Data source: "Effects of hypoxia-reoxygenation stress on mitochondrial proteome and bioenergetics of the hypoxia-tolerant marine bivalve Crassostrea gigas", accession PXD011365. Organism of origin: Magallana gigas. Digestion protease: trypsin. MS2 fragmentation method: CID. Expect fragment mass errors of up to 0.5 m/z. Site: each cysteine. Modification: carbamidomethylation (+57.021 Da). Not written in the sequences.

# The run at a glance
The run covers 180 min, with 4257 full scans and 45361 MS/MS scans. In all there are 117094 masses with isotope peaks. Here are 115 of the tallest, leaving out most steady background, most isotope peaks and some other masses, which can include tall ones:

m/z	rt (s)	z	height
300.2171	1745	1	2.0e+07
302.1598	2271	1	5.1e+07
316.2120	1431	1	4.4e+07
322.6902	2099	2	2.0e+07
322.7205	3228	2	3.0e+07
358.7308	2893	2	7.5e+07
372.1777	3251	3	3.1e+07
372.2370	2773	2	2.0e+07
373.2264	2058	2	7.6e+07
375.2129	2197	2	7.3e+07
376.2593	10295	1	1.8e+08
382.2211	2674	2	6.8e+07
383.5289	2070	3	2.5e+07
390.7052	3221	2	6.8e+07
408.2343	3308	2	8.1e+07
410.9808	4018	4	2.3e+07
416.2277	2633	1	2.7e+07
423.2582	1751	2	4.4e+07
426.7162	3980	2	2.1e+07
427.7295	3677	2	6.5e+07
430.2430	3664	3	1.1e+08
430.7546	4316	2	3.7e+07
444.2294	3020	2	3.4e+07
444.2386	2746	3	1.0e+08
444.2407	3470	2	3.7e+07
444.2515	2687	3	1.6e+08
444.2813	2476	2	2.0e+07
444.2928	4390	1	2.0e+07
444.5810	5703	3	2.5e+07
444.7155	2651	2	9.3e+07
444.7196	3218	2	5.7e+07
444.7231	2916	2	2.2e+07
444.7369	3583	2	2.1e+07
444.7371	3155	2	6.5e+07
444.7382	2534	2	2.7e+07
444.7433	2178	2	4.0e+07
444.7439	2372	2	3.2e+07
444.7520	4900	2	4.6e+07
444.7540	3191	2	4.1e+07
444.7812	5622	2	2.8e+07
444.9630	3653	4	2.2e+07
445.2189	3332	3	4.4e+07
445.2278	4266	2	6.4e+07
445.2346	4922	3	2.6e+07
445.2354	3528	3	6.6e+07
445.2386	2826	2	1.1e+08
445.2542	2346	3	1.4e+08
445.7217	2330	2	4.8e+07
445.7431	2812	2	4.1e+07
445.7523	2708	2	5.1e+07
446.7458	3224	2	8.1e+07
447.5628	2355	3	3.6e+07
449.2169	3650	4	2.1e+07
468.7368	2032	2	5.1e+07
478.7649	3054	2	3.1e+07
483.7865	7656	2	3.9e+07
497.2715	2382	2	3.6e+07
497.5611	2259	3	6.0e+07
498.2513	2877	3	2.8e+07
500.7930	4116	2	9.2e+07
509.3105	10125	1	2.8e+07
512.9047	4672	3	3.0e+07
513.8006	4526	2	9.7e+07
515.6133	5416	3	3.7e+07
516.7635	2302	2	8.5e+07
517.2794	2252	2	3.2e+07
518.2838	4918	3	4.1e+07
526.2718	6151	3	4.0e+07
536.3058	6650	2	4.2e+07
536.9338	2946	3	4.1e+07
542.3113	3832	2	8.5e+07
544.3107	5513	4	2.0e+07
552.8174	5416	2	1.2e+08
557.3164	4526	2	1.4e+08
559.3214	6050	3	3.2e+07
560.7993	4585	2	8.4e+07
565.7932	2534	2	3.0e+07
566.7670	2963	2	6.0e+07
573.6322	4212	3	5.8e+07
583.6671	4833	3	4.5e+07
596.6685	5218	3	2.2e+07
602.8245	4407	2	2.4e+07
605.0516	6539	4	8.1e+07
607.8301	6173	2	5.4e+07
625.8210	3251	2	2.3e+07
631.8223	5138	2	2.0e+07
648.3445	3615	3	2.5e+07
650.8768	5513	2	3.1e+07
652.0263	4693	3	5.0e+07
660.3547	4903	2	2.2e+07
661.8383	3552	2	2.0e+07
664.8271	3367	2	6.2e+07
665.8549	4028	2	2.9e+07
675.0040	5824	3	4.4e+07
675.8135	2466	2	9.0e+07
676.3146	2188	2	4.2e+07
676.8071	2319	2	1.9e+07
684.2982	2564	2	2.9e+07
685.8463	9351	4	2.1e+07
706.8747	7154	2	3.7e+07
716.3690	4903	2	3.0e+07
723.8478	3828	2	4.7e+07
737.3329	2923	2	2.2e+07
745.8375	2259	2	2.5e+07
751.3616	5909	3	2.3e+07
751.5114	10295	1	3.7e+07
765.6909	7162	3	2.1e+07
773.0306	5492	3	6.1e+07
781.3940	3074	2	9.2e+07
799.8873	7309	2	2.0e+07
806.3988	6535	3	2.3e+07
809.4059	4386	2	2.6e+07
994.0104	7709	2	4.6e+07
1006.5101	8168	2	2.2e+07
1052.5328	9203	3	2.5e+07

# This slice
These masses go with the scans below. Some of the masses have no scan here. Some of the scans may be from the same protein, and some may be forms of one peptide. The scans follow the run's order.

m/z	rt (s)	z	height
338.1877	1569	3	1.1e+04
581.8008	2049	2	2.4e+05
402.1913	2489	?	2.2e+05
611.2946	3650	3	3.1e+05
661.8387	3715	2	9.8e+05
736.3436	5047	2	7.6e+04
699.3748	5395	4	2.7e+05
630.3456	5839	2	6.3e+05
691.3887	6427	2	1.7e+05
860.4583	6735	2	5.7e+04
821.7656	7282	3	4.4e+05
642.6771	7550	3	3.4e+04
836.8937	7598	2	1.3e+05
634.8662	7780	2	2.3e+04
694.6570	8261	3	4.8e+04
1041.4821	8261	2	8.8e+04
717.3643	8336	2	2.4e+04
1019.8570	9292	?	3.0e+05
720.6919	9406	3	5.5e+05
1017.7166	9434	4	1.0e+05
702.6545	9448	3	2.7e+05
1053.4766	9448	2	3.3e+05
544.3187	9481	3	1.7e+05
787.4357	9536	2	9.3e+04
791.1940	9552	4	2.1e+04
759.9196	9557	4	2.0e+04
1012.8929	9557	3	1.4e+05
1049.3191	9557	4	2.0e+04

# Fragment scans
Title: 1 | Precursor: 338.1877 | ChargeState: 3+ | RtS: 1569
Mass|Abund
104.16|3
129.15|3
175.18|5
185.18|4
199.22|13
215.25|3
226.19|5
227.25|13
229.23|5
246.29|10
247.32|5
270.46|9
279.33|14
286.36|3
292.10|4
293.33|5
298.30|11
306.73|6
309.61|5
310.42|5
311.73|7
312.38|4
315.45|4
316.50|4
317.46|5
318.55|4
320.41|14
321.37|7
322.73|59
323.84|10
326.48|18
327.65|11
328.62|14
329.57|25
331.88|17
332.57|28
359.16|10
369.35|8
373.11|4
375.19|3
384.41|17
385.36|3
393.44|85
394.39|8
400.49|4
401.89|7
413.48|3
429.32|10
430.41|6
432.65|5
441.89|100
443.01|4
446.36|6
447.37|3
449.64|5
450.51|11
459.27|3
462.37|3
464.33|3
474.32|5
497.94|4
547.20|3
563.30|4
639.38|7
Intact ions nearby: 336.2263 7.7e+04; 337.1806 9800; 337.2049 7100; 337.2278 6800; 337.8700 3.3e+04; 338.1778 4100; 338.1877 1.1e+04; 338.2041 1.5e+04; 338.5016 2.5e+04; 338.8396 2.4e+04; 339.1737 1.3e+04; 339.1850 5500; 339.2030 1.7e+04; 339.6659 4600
Peak labels:
- y1 +R, 175.18
- y2 +A, 246.29
- y3 +L, 359.16
- y4 +D, 474.32
- y8++, 450.51
- b7++, 384.41
- b5++ or b2, 270.46
- prec-H2O+++, 332.57
Peptide: LRDGPDLAR
Confidence in the match: medium
Other possibilities: nothing close
From: U4/U6 small nuclear ribonucleoprotein Prp31 (CGI_10026617, K1RC43, Magallana gigas), if the peptide is right

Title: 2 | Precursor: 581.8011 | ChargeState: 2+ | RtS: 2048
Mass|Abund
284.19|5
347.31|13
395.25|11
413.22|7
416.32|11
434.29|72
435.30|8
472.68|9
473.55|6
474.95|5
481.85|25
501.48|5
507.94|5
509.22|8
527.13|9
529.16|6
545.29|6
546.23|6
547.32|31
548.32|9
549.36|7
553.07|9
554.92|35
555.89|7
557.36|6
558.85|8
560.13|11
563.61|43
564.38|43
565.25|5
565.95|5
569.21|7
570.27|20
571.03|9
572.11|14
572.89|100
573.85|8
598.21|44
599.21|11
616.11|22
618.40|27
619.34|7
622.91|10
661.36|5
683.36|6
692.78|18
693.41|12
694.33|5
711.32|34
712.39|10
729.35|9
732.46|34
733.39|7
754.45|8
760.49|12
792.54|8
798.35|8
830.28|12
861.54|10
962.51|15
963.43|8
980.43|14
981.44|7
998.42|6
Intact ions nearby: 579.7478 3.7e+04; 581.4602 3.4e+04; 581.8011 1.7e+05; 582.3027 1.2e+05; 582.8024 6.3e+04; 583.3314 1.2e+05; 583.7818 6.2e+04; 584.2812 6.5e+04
Peak labels:
- y3 +TVK, 347.31
- y4 +S, 434.29
- y5 +I, 547.32
- y6 +A, 618.40
- y7 +N, 732.46
- y8 +E, 861.54
- y9 +T, 962.51
- y9++, 481.85
- b5, 545.29
- b7 +AI, 729.35
- y4-H2O, 416.32
- b3-H2O, 284.19
- b4-H2O, 413.22
- b5-H2O, 527.13
- b6-H2O, 598.21
- b7-H2O, 711.32
- b8-H2O, 798.35
- b10-H2O, 998.42
- prec-H2O++, 572.89
- y4 M+1, 435.30
- y5 M+1, 548.32
- y6 M+1, 619.34
- b7-H2O M+1, 712.39
- y7 M+1, 733.39
- y9 M+1, 963.43
Peptide: EATENAISTVK
Confidence in the match: high
Other possibilities: nothing close
From: DFDF domain-containing protein (A0A8W8J5Z8, Magallana gigas)

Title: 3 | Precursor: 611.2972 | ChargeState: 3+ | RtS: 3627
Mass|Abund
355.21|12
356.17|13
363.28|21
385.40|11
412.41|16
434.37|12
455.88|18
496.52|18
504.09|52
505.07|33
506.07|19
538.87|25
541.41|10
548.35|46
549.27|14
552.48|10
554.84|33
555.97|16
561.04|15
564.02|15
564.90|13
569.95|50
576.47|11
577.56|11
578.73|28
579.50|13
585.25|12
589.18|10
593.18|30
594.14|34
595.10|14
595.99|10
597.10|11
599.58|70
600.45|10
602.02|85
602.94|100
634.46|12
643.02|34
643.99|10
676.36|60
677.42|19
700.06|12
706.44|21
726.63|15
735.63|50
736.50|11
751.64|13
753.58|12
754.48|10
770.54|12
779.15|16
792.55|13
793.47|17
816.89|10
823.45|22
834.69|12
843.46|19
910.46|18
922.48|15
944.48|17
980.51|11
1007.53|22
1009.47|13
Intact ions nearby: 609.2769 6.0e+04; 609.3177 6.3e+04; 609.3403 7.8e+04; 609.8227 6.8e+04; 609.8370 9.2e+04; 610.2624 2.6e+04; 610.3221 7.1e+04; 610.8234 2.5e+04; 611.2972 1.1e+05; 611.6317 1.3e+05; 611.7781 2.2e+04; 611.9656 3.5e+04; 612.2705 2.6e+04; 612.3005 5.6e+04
Peak labels:
- y3 +SEK, 363.28
- y4 +A, 434.37
- y5 +N, 548.35
- y6 +Q, 676.36
- y7 +F, 823.45
- y7++, 412.41
- y8 +S, 910.46
- y8++, 455.88
- y10++ +SE, 564.02
- b7, 706.44
- b8 +S, 793.47
- b9 +E, 922.48
- b10 +S, 1009.47
- b11++ +F, 578.73
- b12++ +Q, 643.02
- b13++ +N, 700.06
- b14++ +A, 735.63
- b15++ +S, 779.15
- b16++ +E, 843.46
- b11-H2O++, 569.95
- y15+++ or y10-H2O++, 554.84
- y5 M+1, 549.27
- y6 M+1, 677.42
Peptide: GIHPTSISESFQNASEK
Confidence in the match: high
Other possibilities: nothing close
From: T-complex protein 1 subunit delta (A0A8W8I2H8, Magallana gigas)

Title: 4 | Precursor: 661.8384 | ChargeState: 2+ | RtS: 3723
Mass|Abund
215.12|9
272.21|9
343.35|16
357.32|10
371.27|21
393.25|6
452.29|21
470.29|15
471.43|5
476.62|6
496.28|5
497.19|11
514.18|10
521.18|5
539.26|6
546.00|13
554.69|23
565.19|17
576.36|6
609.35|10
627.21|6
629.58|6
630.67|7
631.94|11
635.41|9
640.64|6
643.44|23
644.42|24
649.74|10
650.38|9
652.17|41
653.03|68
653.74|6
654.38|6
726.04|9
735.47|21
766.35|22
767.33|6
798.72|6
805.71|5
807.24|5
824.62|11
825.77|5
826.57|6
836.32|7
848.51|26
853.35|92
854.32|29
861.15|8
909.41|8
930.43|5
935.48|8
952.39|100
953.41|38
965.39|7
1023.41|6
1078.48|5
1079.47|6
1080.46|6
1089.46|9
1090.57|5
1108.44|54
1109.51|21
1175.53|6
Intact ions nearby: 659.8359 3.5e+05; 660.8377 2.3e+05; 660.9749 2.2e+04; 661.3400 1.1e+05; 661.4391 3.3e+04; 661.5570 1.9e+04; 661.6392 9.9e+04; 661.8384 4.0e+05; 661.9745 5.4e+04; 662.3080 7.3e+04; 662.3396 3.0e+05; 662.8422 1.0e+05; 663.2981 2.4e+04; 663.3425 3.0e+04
Peak labels:
- y3 +FAR, 393.25
- y5 +GD, 565.19
- y6 +S, 652.17
- y7 +N, 766.35
- y8 +S, 853.35
- y9 +V, 952.39
- y9++, 476.62
- y11 +GV, 1108.44
- y11++, 554.69
- b2 +TI, 215.12
- b3 +G, 272.21
- b4 +V, 371.27
- b5 +V, 470.29
- b10, 930.43
- y8-NH3, 836.32
- y9-NH3, 935.48
- b5-H2O, 452.29
- b6-H2O, 539.26
- b7-NH3, 654.38
- prec-H2O++, 653.03
- b5 M+1, 471.43
- y7 M+1, 767.33
- y8 M+1, 854.32
- y9 M+1, 953.41
- y11 M+1, 1109.51
Peptide: TIGVVSNSGDFAR
Confidence in the match: high
Other possibilities: nothing close
From: Endothelin-converting enzyme 1 (A0A8W8NTG4, Magallana gigas)

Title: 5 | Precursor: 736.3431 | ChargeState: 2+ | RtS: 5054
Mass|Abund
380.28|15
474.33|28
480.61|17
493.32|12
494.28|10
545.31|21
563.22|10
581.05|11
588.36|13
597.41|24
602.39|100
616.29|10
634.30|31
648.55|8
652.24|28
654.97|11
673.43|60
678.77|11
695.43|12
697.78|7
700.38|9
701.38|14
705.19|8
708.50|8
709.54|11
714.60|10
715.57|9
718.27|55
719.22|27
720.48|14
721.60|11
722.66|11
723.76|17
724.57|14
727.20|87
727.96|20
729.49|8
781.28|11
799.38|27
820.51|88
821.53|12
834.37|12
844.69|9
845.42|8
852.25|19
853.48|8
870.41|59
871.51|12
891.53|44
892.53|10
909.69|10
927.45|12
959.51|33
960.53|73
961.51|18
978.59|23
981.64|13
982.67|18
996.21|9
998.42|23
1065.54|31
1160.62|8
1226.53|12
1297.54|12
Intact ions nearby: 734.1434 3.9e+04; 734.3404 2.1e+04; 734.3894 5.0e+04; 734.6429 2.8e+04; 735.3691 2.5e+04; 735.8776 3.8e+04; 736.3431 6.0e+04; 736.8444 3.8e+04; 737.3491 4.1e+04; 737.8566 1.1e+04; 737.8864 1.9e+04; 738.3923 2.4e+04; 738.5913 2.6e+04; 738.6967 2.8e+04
Peak labels:
- y4, 474.33
- y5 +A, 545.31
- y6 +G, 602.39
- y7 +A, 673.43
- y8 +F, 820.51
- y9 +A, 891.53
- y10 +S, 978.59
- y11 +S, 1065.54
- y12++ +Q, 597.41
- b4, 494.28
- b6 +SA, 652.24
- b7 +F, 799.38
- b8 +A, 870.41
- b9 +G, 927.45
- b10 +A, 998.42
- b12 +DL, 1226.53
- b13 +A, 1297.54
- b5-H2O, 563.22
- b6-H2O, 634.30
- b7-H2O, 781.28
- prec-H2O++, 727.20
- y8 M+1, 821.53
- b8 M+1, 871.51
- y9 M+1, 892.53
Peptide: DYQSSAFAGADLAR
Confidence in the match: high
Other possibilities: nothing close
From: Copine-3 (CGI_10011897, K1PQ79, Magallana gigas)

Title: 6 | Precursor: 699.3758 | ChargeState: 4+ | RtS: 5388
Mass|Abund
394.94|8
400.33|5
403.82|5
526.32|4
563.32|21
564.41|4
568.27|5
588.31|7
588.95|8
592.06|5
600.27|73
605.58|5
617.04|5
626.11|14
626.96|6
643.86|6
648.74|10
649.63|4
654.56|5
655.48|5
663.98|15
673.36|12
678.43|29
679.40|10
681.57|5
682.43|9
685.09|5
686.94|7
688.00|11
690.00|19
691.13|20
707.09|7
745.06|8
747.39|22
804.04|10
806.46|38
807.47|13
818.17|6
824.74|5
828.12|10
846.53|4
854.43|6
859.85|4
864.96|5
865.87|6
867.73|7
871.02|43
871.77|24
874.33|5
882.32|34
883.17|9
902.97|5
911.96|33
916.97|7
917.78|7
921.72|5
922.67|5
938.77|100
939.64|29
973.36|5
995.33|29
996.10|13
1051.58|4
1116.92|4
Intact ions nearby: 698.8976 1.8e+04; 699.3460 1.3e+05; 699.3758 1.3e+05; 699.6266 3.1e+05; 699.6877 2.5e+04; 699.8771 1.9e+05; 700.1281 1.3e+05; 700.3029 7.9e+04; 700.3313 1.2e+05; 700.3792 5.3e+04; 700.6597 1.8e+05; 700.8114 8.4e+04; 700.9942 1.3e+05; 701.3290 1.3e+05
Peak labels: none
Peptide: not identified

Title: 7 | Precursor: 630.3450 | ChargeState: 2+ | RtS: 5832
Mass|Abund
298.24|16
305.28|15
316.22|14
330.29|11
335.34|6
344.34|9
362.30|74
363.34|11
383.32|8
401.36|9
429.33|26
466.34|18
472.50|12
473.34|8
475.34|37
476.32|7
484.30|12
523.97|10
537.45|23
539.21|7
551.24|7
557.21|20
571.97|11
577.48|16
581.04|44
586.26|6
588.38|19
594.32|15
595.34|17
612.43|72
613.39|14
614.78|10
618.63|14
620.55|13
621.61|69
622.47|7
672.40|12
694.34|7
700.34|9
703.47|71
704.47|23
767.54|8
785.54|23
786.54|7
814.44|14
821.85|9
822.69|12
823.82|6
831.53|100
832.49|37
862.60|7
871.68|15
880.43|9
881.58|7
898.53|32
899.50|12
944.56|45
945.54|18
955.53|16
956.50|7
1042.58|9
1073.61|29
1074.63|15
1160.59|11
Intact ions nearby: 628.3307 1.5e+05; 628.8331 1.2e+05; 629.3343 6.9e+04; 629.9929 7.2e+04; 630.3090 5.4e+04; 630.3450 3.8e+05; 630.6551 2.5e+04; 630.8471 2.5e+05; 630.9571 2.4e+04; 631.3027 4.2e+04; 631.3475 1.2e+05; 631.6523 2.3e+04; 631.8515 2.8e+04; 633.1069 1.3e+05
Peak labels:
- y3 +SAK, 305.28
- y4 +G, 362.30
- y5 +I, 475.34
- y6 +L, 588.38
- y7 +D, 703.47
- y8 +Q, 831.53
- y9 +L, 944.56
- y10 +E, 1073.61
- y10++, 537.45
- y11 +S, 1160.59
- y11++, 581.04
- b3 +VSE, 316.22
- b4 +L, 429.33
- b5 +Q, 557.21
- b6 +D, 672.40
- b7 +L, 785.54
- b8 +I, 898.53
- b9 +G, 955.53
- b10 +S, 1042.58
- y8-NH3, 814.44
- b3-H2O, 298.24
- b5-H2O, 539.21
- b7-H2O, 767.54
- b8-H2O, 880.43
- a4, 401.36
- prec-H2O++, 621.61
- y4 M+1, 363.34
- y5 M+1, 476.32
- y7 M+1, 704.47
- b7 M+1, 786.54
- y8 M+1, 832.49
- b8 M+1, 899.50
- y9 M+1, 945.54
- b9 M+1, 956.50
- y10 M+1, 1074.63
Peptide: VSELQDLIGSAK
Confidence in the match: high
Other possibilities: nothing close
From: Endothelin-converting enzyme 1 (A0A8W8NTG4, Magallana gigas)

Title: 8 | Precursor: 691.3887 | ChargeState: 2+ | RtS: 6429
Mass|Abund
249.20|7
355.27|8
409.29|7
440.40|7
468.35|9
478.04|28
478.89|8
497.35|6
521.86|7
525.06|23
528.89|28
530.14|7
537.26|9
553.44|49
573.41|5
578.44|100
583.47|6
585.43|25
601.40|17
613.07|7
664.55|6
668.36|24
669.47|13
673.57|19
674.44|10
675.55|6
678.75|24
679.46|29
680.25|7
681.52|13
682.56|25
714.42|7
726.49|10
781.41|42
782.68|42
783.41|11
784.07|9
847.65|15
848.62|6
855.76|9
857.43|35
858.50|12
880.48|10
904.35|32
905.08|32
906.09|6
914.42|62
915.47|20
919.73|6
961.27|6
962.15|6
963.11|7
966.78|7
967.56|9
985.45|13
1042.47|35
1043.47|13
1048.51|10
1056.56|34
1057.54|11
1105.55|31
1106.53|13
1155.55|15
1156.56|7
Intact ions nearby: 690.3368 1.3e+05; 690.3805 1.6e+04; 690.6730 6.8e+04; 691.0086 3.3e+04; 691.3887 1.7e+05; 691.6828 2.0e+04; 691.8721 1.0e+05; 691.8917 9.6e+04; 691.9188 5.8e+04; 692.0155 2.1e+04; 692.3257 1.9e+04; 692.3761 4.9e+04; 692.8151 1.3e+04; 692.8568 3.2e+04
Peak labels:
- y7, 857.43
- y8 +G, 914.42
- y9 +A, 985.45
- y10 +G, 1042.47
- y10++, 521.86
- y11 +L, 1155.55
- y11++, 578.44
- b5, 468.35
- a5, 440.40
- a6, 497.35
- prec-H2O++, 682.56
- y7 M+1, 858.50
- y8 M+1, 915.47
- y10 M+1, 1043.47
- y11 M+1, 1156.56
Peptide: LILGAGPDDIELR
Confidence in the match: high
Other possibilities: nothing close
From: Peptidase S54 rhomboid domain-containing protein (A0A8W8KQF2, Magallana gigas)

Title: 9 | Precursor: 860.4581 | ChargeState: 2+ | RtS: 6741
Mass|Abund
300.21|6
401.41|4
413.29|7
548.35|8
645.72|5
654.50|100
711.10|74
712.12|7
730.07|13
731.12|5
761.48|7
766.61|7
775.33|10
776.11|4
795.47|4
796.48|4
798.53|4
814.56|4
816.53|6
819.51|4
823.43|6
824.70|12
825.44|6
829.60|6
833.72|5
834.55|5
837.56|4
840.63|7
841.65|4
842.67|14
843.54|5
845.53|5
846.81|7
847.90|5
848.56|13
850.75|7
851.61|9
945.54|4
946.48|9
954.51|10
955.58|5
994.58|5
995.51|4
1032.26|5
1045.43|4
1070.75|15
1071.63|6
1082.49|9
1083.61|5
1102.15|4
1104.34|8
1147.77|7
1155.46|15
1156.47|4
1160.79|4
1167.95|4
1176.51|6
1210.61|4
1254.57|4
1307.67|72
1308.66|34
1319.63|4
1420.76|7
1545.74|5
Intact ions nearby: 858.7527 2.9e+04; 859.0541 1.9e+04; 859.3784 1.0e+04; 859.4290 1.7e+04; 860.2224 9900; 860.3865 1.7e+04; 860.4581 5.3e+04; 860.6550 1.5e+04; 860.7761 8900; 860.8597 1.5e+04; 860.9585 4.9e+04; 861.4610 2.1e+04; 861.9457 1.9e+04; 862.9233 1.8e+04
Peak labels:
- y3 +LLR, 401.41
- y4 +F, 548.35
- y7 +NEY, 954.51
- y8 +Q, 1082.49
- y9 +Q, 1210.61
- y10 +P, 1307.67
- y10++, 654.50
- y11 +L, 1420.76
- y11++, 711.10
- y12++ +E, 775.33
- y13++ +V, 824.70
- b3 +AVE, 300.21
- b4 +L, 413.29
- b11, 1319.63
- b13 +LL, 1545.74
- y6-NH3, 823.43
- b10-NH3, 1155.46
- prec-H2O++, 851.61
- y7 M+1, 955.58
- y8 M+1, 1083.61
- b10-NH3 M+1, 1156.47
- y10 M+1, 1308.66
Peptide: AVELPQQNEYFLLR
Confidence in the match: high
Other possibilities: nothing close
From: STAT transcription factor protein interaction domain-containing protein (A0A8W8NC03, Magallana gigas)

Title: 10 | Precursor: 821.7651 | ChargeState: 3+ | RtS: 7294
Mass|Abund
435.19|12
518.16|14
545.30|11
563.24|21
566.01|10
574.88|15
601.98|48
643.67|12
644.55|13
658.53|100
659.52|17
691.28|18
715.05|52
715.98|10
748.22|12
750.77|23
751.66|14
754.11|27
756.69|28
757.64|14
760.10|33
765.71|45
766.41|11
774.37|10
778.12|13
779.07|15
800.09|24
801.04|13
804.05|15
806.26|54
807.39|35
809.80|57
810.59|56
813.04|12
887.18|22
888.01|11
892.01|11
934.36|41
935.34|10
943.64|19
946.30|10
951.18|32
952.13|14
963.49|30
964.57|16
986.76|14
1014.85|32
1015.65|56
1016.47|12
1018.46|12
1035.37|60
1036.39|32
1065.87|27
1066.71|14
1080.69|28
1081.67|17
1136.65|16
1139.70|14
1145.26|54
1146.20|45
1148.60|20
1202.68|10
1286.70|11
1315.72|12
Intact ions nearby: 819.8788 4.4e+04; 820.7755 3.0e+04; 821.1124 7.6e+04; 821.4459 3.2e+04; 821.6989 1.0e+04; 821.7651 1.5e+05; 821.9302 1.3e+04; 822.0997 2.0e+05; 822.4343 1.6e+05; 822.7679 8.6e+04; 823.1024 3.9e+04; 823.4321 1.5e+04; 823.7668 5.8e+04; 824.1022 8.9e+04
Peak labels:
- y3 +MER, 435.19
- y4 +Q, 563.24
- y5 +Q, 691.28
- y6 +D, 806.26
- y7 +Q, 934.36
- y8 +T, 1035.37
- y8++, 518.16
- y9 +I, 1148.60
- y9++, 574.88
- y13++, 750.77
- b9, 963.49
- b12 +PAA, 1202.68
- b12++, 601.98
- b13 +I, 1315.72
- b13++, 658.53
- b14++ +I, 715.05
- b15++ +T, 765.71
- b17++ +QD, 887.18
- b18++ +Q, 951.18
- b19++ +Q, 1014.85
- b20++ +M, 1080.69
- b21++ +E, 1145.26
- y4-H2O, 545.30
- y8-NH3, 1018.46
- y7 M+1, 935.34
- b9 M+1, 964.57
- y8 M+1, 1036.39
Peptide: QLMGIHGLIPAAIITQDQQMER
Confidence in the match: high
Other possibilities: nothing close
From: Malic enzyme (A0A8W8JA78, Magallana gigas)

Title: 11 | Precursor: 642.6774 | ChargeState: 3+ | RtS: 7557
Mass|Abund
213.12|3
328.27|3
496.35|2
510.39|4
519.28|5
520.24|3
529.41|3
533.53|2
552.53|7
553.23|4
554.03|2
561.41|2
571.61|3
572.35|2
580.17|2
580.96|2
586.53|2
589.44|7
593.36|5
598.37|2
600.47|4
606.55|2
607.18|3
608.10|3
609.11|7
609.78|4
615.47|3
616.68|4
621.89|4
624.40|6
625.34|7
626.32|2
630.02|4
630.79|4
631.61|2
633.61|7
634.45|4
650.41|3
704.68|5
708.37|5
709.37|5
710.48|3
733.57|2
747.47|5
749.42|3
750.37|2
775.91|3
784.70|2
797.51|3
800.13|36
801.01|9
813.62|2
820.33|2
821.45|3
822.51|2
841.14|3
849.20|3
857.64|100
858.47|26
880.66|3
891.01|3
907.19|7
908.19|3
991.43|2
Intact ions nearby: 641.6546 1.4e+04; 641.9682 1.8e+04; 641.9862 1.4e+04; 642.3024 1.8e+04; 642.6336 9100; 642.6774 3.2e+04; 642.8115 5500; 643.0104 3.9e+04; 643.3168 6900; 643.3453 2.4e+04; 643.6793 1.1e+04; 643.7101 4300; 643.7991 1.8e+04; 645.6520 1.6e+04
Peak labels:
- y4, 519.28
- y5 +M, 650.41
- y6 +V, 749.42
- y7 +A, 820.33
- y14++, 800.13
- y15++ +D, 857.64
- b2 +LV, 213.12
- b3 +D, 328.27
Peptide: LVDPERPLVSAVMGEWK
Confidence in the match: high
Other possibilities: nothing close
From: Glutamate receptor 1 (A0A8W8J3N2, Magallana gigas)

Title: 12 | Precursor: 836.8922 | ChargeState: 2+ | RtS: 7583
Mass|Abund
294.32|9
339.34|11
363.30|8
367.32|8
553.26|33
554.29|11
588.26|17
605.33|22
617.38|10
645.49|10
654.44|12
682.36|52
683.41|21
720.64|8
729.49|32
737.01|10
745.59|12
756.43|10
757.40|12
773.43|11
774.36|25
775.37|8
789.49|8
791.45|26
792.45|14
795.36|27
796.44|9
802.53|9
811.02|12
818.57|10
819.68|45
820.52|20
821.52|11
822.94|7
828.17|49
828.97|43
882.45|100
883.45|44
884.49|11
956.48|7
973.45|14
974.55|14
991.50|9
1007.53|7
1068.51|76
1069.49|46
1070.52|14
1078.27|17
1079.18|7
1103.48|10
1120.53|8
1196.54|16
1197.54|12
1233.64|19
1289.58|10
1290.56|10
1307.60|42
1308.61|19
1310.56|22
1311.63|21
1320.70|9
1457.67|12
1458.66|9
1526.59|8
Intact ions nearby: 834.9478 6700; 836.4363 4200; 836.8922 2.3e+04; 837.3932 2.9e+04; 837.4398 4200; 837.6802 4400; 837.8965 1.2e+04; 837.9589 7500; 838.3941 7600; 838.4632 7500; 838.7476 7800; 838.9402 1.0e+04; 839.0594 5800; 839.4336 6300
Peak labels:
- y2 +FK, 294.32
- y4 +CV, 553.26
- y5 +E, 682.36
- y6 +I, 795.36
- y7 +S, 882.45
- y8 +W, 1068.51
- y9 +Q, 1196.54
- y10 +N, 1310.56
- y11 +F, 1457.67
- y11++, 729.49
- b3 +TNF, 363.30
- b5 +NQ, 605.33
- b6 +W, 791.45
- b8 +SI, 991.50
- b9 +E, 1120.53
- b12 +CVF, 1526.59
- b5-NH3, 588.26
- b6-NH3, 774.36
- b8-H2O, 973.45
- b9-NH3, 1103.48
- prec-H2O++, 828.17
- y4 M+1, 554.29
- y5 M+1, 683.41
- b6-NH3 M+1, 775.37
- b6 M+1, 792.45
- y6 M+1, 796.44
- y7 M+1, 883.45
- y8 M+1, 1069.49
- y9 M+1, 1197.54
- y10 M+1, 1311.63
- y11 M+1, 1458.66
Peptide: TNFNQWSIECVFK
Confidence in the match: high
Other possibilities: nothing close
From: Protein ERGIC-53 (CGI_10020769, K1Q3U3, Magallana gigas)

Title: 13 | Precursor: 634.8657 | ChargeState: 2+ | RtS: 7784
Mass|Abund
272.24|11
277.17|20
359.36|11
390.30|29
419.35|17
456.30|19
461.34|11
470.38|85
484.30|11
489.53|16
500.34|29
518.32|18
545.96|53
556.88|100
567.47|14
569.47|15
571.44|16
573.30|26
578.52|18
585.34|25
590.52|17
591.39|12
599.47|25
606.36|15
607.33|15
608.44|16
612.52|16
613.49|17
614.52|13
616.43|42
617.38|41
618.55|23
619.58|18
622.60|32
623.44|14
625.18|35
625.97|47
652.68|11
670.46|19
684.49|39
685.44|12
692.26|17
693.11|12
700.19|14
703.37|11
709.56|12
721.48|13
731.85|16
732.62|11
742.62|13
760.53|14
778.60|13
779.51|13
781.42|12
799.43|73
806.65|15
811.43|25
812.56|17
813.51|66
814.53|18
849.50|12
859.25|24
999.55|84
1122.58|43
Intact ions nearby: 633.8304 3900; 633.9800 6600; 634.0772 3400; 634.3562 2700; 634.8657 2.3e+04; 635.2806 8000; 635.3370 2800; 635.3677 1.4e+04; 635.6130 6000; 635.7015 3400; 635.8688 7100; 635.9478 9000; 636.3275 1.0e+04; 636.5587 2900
Peak labels:
- y4, 470.38
- y5 +V, 569.47
- y6 +D, 684.49
- y7 +E, 813.51
- y8 +W, 999.55
- y8++, 500.34
- y9++ +I, 556.88
- y10++ +V, 606.36
- b4, 456.30
- b5 +E, 585.34
- b7 +DV, 799.43
- b10 +PLL, 1122.58
- b7-H2O, 781.42
- prec-H2O++, 625.97
- y6 M+1, 685.44
- y7 M+1, 814.53
Peptide: GVIWEDVPLLK
Confidence in the match: high
Other possibilities: nothing close
From: Protein kinase DC2 (A0A8W8ISF7, Magallana gigas)

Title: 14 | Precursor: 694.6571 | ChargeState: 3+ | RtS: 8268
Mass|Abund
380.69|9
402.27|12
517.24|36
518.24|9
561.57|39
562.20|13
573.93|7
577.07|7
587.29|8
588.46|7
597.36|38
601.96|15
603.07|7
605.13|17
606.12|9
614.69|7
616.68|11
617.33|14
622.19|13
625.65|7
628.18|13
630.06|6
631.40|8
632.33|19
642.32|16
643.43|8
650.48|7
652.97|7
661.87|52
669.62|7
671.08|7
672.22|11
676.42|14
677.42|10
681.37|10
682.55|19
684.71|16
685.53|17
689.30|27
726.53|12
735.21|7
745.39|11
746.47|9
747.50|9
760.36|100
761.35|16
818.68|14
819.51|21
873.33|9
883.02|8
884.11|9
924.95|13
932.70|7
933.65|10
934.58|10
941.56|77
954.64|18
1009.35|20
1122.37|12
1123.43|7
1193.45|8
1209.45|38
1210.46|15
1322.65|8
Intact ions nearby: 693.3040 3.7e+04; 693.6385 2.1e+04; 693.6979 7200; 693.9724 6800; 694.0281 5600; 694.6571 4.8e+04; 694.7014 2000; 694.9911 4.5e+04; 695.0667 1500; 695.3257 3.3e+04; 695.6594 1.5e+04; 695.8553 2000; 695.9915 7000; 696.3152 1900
Peak labels:
- y3 +NIR, 402.27
- y4 +D, 517.24
- y5 +D, 632.33
- y6 +G, 689.30
- y7 +A, 760.36
- y7++, 380.69
- y8 +I, 873.33
- y12++, 587.29
- y14++ +DY, 726.53
- y15++ +W, 819.51
- y17++ +PF, 941.56
- b5, 631.40
- b11, 1209.45
- b11++, 605.13
- b12 +I, 1322.65
- b12++, 661.87
- b18++, 954.64
- b12-H2O++, 652.97
- y4 M+1, 518.24
- y7 M+1, 761.35
- b11 M+1, 1210.46
Peptide: SIPFWDYGGDAIAGDDNIR
Confidence in the match: high
Other possibilities: nothing close
From: Protein ERGIC-53 (CGI_10020769, K1Q3U3, Magallana gigas)

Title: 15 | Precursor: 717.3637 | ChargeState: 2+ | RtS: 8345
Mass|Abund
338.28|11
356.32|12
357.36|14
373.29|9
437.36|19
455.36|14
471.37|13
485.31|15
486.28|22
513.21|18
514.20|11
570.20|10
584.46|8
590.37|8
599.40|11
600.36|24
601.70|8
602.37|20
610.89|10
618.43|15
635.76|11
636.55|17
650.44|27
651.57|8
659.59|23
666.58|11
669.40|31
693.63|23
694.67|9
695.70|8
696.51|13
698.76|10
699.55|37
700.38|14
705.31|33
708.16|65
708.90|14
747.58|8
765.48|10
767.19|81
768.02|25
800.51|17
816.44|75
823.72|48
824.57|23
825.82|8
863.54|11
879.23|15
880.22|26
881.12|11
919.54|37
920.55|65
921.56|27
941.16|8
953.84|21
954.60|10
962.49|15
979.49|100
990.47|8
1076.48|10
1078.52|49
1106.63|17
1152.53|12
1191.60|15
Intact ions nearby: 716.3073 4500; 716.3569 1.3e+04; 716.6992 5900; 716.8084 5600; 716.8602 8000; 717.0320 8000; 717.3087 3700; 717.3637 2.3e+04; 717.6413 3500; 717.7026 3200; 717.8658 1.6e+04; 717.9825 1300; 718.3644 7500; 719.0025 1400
Peak labels:
- y5, 669.40
- y6 +F, 816.44
- y7 +Y, 979.49
- y8 +V, 1078.52
- y9 +I, 1191.60
- b3 +ELI, 356.32
- b4 +V, 455.36
- b5 +Y, 618.43
- b6 +F, 765.48
- y7-NH3, 962.49
- b3-H2O, 338.28
- b4-H2O, 437.36
- b5-H2O, 600.36
- b6-H2O, 747.58
- prec-H2O++, 708.16
Peptide: ELIVYFPMYMK
Confidence in the match: high
Other possibilities: nothing close
From: Active breakpoint cluster region-related protein (A0A8W8K3P3, Magallana gigas)

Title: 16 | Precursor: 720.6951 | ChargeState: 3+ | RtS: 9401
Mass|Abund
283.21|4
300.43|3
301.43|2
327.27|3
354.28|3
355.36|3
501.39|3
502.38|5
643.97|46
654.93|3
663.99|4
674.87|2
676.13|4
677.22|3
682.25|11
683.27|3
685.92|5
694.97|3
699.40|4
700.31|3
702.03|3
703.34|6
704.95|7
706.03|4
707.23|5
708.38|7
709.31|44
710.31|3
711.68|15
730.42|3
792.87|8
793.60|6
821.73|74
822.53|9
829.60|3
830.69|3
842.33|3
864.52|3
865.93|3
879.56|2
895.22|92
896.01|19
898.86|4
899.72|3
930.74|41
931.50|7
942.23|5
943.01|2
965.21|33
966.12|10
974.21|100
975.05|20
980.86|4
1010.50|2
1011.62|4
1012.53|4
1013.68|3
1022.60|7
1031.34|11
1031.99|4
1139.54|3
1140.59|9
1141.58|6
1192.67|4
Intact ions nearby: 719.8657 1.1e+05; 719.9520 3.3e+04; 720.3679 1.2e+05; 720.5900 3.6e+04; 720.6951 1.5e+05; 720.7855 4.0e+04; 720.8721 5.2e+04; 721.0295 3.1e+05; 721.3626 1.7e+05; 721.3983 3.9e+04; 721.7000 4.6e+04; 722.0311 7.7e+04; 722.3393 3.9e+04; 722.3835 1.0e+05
Peak labels:
- y6, 730.42
- y7 +V, 829.60
- y13++, 711.68
- y14++ +Y, 792.87
- y15++ +G, 821.73
- y16++ +F, 895.22
- y17++ +A, 930.74
- y18++ +S, 974.21
- y19++ +N, 1031.34
- y18-H2O++, 965.21
- b3-H2O, 283.21
- a12, 1140.59
Peptide: VNSAFGYASSALYVLDHFAK
Confidence in the match: high
Other possibilities: nothing close
From: Endothelin-converting enzyme 1 (A0A8W8NTG4, Magallana gigas)

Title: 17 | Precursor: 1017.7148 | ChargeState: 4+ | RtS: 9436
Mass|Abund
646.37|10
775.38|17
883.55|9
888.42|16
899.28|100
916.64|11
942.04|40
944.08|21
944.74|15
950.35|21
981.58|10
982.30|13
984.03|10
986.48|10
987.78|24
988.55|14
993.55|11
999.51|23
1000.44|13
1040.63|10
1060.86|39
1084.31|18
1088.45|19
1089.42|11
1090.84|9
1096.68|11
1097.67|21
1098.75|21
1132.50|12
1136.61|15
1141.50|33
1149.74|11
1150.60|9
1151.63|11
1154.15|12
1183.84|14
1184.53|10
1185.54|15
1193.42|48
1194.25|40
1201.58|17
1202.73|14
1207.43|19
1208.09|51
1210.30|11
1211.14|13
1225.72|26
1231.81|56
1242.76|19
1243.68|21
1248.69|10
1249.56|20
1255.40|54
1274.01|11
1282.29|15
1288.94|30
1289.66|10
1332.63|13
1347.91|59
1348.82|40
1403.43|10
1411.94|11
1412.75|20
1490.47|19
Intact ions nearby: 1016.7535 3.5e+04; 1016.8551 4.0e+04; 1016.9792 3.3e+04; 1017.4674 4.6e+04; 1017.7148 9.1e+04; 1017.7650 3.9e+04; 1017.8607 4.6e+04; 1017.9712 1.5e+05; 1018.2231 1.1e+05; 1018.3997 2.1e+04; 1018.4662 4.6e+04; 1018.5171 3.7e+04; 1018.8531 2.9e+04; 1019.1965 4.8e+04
Peak labels:
- y7, 646.37
- y8 +E, 775.38
- y9 +L, 888.42
- y11 +AE, 1088.45
- y12 +I, 1201.58
- b8, 993.55
- b20++, 1136.61
- b23++ +GSF, 1282.29
- b27++, 1490.47
- b29+++ +AE, 1060.86
- b31+++ +LE, 1141.50
- b36+++, 1288.94
- y10-H2O, 999.51
- b11 or b24++, 1332.63
- y10-H2O M+1, 1000.44
- y11 M+1, 1089.42
- y12 M+1, 1202.73
Peptide: TQQIQFSCSDHDSDGSHDLIGSFTTTIAELEQAAATGK picked at isotope +1
Confidence in the match: very low
Other possibilities: TQ(+0.98)QIQFSCSDHDSDGSHDLIGSFTTTIAELEQAAATGK (very low); TQQ(+0.98)IQFSCSDHDSDGSHDLIGSFTTTIAELEQAAATGK (very low); TQQIQ(+0.98)FSCSDHDSDGSHDLIGSFTTTIAELEQAAATGK (very low)
From: Copine-3 (CGI_10011897, K1PQ79, Magallana gigas), if the peptide is right

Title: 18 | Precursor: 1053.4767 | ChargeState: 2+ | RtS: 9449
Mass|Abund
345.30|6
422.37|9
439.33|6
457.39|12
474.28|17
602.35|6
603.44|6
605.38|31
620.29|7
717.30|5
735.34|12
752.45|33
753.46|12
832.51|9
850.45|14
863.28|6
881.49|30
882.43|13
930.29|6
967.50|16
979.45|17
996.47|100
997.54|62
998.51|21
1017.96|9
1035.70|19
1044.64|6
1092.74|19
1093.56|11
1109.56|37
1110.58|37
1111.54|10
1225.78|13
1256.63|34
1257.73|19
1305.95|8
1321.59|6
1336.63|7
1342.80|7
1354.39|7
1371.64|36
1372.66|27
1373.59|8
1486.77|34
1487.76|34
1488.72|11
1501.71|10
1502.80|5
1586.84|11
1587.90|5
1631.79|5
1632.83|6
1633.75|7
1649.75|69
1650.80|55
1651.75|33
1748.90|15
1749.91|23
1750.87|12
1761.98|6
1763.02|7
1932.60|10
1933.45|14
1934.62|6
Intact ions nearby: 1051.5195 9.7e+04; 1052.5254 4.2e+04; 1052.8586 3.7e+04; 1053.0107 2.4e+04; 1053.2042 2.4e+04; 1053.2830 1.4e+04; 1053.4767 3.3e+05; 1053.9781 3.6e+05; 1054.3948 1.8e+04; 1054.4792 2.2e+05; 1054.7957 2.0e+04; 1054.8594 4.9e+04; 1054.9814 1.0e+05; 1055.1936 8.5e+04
Peak labels:
- y3 +AVR, 345.30
- y4 +E, 474.28
- y5 +M, 605.38
- y6 +F, 752.45
- y7 +E, 881.49
- y8 +D, 996.47
- y9 +I, 1109.56
- y10 +F, 1256.63
- y11 +D, 1371.64
- y12 +D, 1486.77
- y13 +Y, 1649.75
- y14 +V, 1748.90
- y16++ +GQ, 967.50
- y17++ +T, 1017.96
- b5, 457.39
- b6 +Y, 620.29
- b7 +D, 735.34
- b8 +D, 850.45
- b10 +FI, 1110.58
- b11 +D, 1225.78
- b13 +EF, 1501.71
- b15 +ME, 1761.98
- y13-H2O, 1631.79
- b5-H2O, 439.33
- b6-H2O, 602.35
- b7-H2O, 717.30
- b8-H2O, 832.51
- b12-H2O, 1336.63
- b9-H2O or y8-NH3, 979.45
- prec-H2O++, 1044.64
- y6 M+1, 753.46
- y7 M+1, 882.43
- b10 M+1, 1111.54
- y10 M+1, 1257.73
- y11 M+1, 1372.66
- y12 M+1, 1487.76
- b13 M+1, 1502.80
- y13 M+1, 1650.80
- b15 M+1, 1763.02
Peptide: ATGQVYDDFIDEFMEAVR
Confidence in the match: high
Other possibilities: nothing close
From: Malic enzyme (A0A8W8JA78, Magallana gigas)

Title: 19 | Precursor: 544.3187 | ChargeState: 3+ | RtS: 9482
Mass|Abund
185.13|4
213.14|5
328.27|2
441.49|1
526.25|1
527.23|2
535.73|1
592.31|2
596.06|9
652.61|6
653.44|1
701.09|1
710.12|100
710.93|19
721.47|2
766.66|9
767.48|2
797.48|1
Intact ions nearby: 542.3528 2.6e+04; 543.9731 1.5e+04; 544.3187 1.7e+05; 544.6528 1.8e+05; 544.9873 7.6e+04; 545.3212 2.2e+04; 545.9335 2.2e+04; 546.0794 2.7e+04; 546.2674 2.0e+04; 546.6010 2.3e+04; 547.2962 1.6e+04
Peak labels:
- y10++, 596.06
- y11++ +I, 652.61
- y12++ +D, 710.12
- y13++ +L, 766.66
- b2 +VL, 213.14
- b7, 797.48
- a2, 185.13
Peptide: VLDIVKEIENAFIK
Confidence in the match: high
Other possibilities: nothing close
From: a variant or close relative of Endothelin-converting enzyme 1 (A0A8W8NTG4, Magallana gigas)

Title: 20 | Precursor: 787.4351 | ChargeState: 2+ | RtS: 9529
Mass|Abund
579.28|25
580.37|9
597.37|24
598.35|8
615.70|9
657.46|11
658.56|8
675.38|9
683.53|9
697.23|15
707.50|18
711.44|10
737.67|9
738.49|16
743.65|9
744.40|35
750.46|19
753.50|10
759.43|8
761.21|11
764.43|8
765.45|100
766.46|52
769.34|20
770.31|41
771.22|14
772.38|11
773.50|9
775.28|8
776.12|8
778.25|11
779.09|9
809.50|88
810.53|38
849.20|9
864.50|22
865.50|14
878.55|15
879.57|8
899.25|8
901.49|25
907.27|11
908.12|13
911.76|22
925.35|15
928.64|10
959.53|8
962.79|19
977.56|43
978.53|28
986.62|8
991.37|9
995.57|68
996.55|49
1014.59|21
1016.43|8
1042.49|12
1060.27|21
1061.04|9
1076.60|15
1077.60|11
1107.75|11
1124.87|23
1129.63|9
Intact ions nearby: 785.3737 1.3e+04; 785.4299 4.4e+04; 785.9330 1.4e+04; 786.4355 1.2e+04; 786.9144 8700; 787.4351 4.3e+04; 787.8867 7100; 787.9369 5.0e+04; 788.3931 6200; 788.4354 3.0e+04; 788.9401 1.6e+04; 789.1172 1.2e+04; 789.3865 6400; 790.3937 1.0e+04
Peak labels:
- y6, 765.45
- y7 +V, 864.50
- y8 +L, 977.56
- y9 +V, 1076.60
- b6, 597.37
- b8 +LV, 809.50
- b9 +W, 995.57
- y5 or b6-H2O, 579.28
- b6 M+1, 598.35
- y6 M+1, 766.46
- b8 M+1, 810.53
- y7 M+1, 865.50
- y8 M+1, 978.53
- b9 M+1, 996.55
- y9 M+1, 1077.60
Peptide: LSPAEVLVWGLQVY
Confidence in the match: fairly high
Other possibilities: nothing close
From: Fucolectin tachylectin-4 pentraxin-1 domain-containing protein (A0A8W8M4V2, Magallana gigas)

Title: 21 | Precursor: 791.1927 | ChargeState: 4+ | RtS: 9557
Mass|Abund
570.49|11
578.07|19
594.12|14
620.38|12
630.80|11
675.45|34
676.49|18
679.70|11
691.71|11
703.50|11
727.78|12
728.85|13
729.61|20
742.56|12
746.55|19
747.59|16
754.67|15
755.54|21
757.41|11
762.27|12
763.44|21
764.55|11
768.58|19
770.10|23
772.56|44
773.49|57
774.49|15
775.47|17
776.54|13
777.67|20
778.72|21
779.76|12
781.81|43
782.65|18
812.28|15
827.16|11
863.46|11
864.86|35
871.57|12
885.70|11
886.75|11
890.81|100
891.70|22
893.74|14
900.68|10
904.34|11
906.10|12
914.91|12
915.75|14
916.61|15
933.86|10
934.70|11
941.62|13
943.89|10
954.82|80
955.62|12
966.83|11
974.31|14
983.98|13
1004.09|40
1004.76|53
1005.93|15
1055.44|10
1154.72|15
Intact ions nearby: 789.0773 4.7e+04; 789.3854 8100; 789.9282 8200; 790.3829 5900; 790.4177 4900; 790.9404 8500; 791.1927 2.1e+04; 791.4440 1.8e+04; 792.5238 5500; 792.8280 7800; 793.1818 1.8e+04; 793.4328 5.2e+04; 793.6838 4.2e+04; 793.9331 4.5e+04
Peak labels:
- y17++, 890.81
- y18++ +Q, 954.82
- y19++ +V, 1004.09
- y24+++, 864.86
- b9, 941.62
- b10 +N, 1055.44
- b11 +V, 1154.72
Peptide: GAITNILEENVVQPLLVSTSAIHLATETVK picked at isotope +1
Confidence in the match: fairly high
Other possibilities: nothing close
From: T-complex protein 1 subunit delta (A0A8W8I2H8, Magallana gigas)

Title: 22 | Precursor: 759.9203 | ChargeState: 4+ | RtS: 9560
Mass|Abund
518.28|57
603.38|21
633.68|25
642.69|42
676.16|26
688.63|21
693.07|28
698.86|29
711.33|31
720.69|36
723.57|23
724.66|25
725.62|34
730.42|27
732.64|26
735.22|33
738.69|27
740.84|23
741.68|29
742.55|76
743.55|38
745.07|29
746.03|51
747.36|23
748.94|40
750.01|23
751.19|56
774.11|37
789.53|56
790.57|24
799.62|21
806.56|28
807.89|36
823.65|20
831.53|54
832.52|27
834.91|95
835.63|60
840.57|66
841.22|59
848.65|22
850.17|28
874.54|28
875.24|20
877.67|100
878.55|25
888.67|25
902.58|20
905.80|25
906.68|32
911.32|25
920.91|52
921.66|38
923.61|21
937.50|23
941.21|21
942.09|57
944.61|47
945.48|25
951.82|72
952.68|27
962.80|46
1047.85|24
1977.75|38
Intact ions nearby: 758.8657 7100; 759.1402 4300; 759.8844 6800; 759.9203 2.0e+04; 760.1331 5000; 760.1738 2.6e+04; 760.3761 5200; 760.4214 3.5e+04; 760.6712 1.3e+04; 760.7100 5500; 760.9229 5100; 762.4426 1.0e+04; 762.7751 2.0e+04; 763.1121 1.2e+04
Peak labels:
- y4, 518.28
- y7 +ATV, 789.53
- y8 +I, 902.58
- y12++, 642.69
- y14++ +NA, 735.22
- y15++ +E, 799.62
- y16++ +A, 834.91
- y18++ +TL, 942.09
- b6, 603.38
- b7 +E, 732.64
- b8 +V, 831.53
- b9 +I, 944.61
- b14++, 720.69
- b17++ +ENA, 877.67
- b19++ +GL, 962.80
- y7 M+1, 790.57
- b8 M+1, 832.52
- b9 M+1, 945.48
Peptide: AFAEALEVIPITLAENAGLNPIATVTELR
Confidence in the match: fairly high
Other possibilities: nothing close
From: T-complex protein 1 subunit delta (A0A8W8I2H8, Magallana gigas)

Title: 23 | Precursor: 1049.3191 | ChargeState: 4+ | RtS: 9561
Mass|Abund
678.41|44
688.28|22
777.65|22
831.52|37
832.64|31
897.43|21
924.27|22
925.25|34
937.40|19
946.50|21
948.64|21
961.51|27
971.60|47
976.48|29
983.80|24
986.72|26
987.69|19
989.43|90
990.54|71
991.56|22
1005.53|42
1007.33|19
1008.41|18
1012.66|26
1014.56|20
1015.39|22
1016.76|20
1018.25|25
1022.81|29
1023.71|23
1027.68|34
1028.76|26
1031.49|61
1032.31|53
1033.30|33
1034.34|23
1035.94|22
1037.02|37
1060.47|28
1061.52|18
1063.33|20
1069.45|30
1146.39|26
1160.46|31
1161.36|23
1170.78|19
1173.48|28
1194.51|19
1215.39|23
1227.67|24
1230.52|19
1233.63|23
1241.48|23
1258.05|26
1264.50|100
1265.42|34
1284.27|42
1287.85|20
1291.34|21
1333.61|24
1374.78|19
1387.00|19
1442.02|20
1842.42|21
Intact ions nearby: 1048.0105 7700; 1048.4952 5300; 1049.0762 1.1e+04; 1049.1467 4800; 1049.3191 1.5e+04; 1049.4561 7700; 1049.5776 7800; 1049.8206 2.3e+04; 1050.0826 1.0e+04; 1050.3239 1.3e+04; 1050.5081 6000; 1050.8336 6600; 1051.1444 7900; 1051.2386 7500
Peak labels:
- y7, 831.52
- y8 +D, 946.50
- y9 +N, 1060.47
- y10 +L, 1173.48
- y18++, 986.72
- y22++, 1215.39
- y23++ +P, 1264.50
- b10, 989.43
- a10, 961.51
- b10 M+1, 990.54
- y9 M+1, 1061.52
Peptide: LSLYTALGGIPPEQLLPVMLDVGTNNEALLNDPLYIGLR picked at isotope +1
Confidence in the match: low
Other possibilities: LSLYTALGGIPPEQLLPVMLDVGTNN(+0.98)EALLNDPLYIGLR (very low); LSLYTALGGIPPEQLLPVMLDVGTN(+0.98)NEALLNDPLYIGLR (very low)
From: Malic enzyme (A0A8W8JA78, Magallana gigas), if the peptide is right

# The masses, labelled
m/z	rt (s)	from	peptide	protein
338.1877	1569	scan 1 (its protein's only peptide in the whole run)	LRDGPDLAR (uncertain)	U4/U6 small nuclear ribonucleoprotein Prp31 (K1RC43), if the peptide is right (rests on one peptide)
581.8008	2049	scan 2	EATENAISTVK	DFDF domain-containing protein (A0A8W8J5Z8)
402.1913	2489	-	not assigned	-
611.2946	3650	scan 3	GIHPTSISESFQNASEK	T-complex protein 1 subunit delta (A0A8W8I2H8)
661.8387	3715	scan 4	TIGVVSNSGDFAR	Endothelin-converting enzyme 1 (A0A8W8NTG4)
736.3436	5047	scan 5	DYQSSAFAGADLAR	Copine-3 (K1PQ79)
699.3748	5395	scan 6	not assigned	-
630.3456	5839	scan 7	VSELQDLIGSAK	Endothelin-converting enzyme 1 (A0A8W8NTG4)
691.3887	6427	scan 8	LILGAGPDDIELR	Peptidase S54 rhomboid domain-containing protein (A0A8W8KQF2)
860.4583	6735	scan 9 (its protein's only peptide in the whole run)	AVELPQQNEYFLLR	STAT transcription factor protein interaction domain-containing protein (A0A8W8NC03) (rests on one peptide)
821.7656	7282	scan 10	QLMGIHGLIPAAIITQDQQMER	Malic enzyme (A0A8W8JA78)
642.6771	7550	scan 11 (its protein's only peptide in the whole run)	LVDPERPLVSAVMGEWK	Glutamate receptor 1 (A0A8W8J3N2) (rests on one peptide)
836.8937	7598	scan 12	TNFNQWSIECVFK	Protein ERGIC-53 (K1Q3U3)
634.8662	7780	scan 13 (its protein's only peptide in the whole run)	GVIWEDVPLLK	Protein kinase DC2 (A0A8W8ISF7) (rests on one peptide)
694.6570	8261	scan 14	SIPFWDYGGDAIAGDDNIR	Protein ERGIC-53 (K1Q3U3)
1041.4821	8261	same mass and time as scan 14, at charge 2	SIPFWDYGGDAIAGDDNIR	Protein ERGIC-53 (K1Q3U3)
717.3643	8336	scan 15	ELIVYFPMYMK	Active breakpoint cluster region-related protein (A0A8W8K3P3)
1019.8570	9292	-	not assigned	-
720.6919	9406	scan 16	VNSAFGYASSALYVLDHFAK	Endothelin-converting enzyme 1 (A0A8W8NTG4)
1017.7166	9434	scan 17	TQQIQFSCSDHDSDGSHDLIGSFTTTIAELEQAAATGK picked at isotope +1 (only a guess)	Copine-3 (K1PQ79), if the peptide is right
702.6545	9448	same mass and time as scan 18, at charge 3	ATGQVYDDFIDEFMEAVR	Malic enzyme (A0A8W8JA78)
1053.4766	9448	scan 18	ATGQVYDDFIDEFMEAVR	Malic enzyme (A0A8W8JA78)
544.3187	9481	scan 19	VLDIVKEIENAFIK	a variant or close relative of Endothelin-converting enzyme 1 (A0A8W8NTG4)
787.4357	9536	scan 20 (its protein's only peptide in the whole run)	LSPAEVLVWGLQVY	Fucolectin tachylectin-4 pentraxin-1 domain-containing protein (A0A8W8M4V2) (rests on one peptide)
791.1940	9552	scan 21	GAITNILEENVVQPLLVSTSAIHLATETVK picked at isotope +1	T-complex protein 1 subunit delta (A0A8W8I2H8)
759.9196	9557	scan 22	AFAEALEVIPITLAENAGLNPIATVTELR	T-complex protein 1 subunit delta (A0A8W8I2H8)
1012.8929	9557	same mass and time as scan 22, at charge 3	AFAEALEVIPITLAENAGLNPIATVTELR	T-complex protein 1 subunit delta (A0A8W8I2H8)
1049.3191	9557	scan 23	LSLYTALGGIPPEQLLPVMLDVGTNNEALLNDPLYIGLR picked at isotope +1 (only a guess)	Malic enzyme (A0A8W8JA78), if the peptide is right

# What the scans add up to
- Scans 3, 21 and 22: 3 peptides of T-complex protein 1 subunit delta (A0A8W8I2H8, Magallana gigas). These scans cover residues 122-138, 448-476 and 493-522 of its 535 residues.
- Scans 4, 7, 16 and 19: 4 peptides of Endothelin-converting enzyme 1 (A0A8W8NTG4, Magallana gigas) or of its close relatives.
- Scans 10 and 18: 2 peptides of Malic enzyme (A0A8W8JA78, Magallana gigas). These scans cover residues 78-99 and 258-275 of its 608 residues. Scan 23 may belong here too.
- Scans 12 and 14: 2 peptides of Protein ERGIC-53 (CGI_10020769, K1Q3U3, Magallana gigas). These scans cover residues 41-59 and 77-89 of its 507 residues.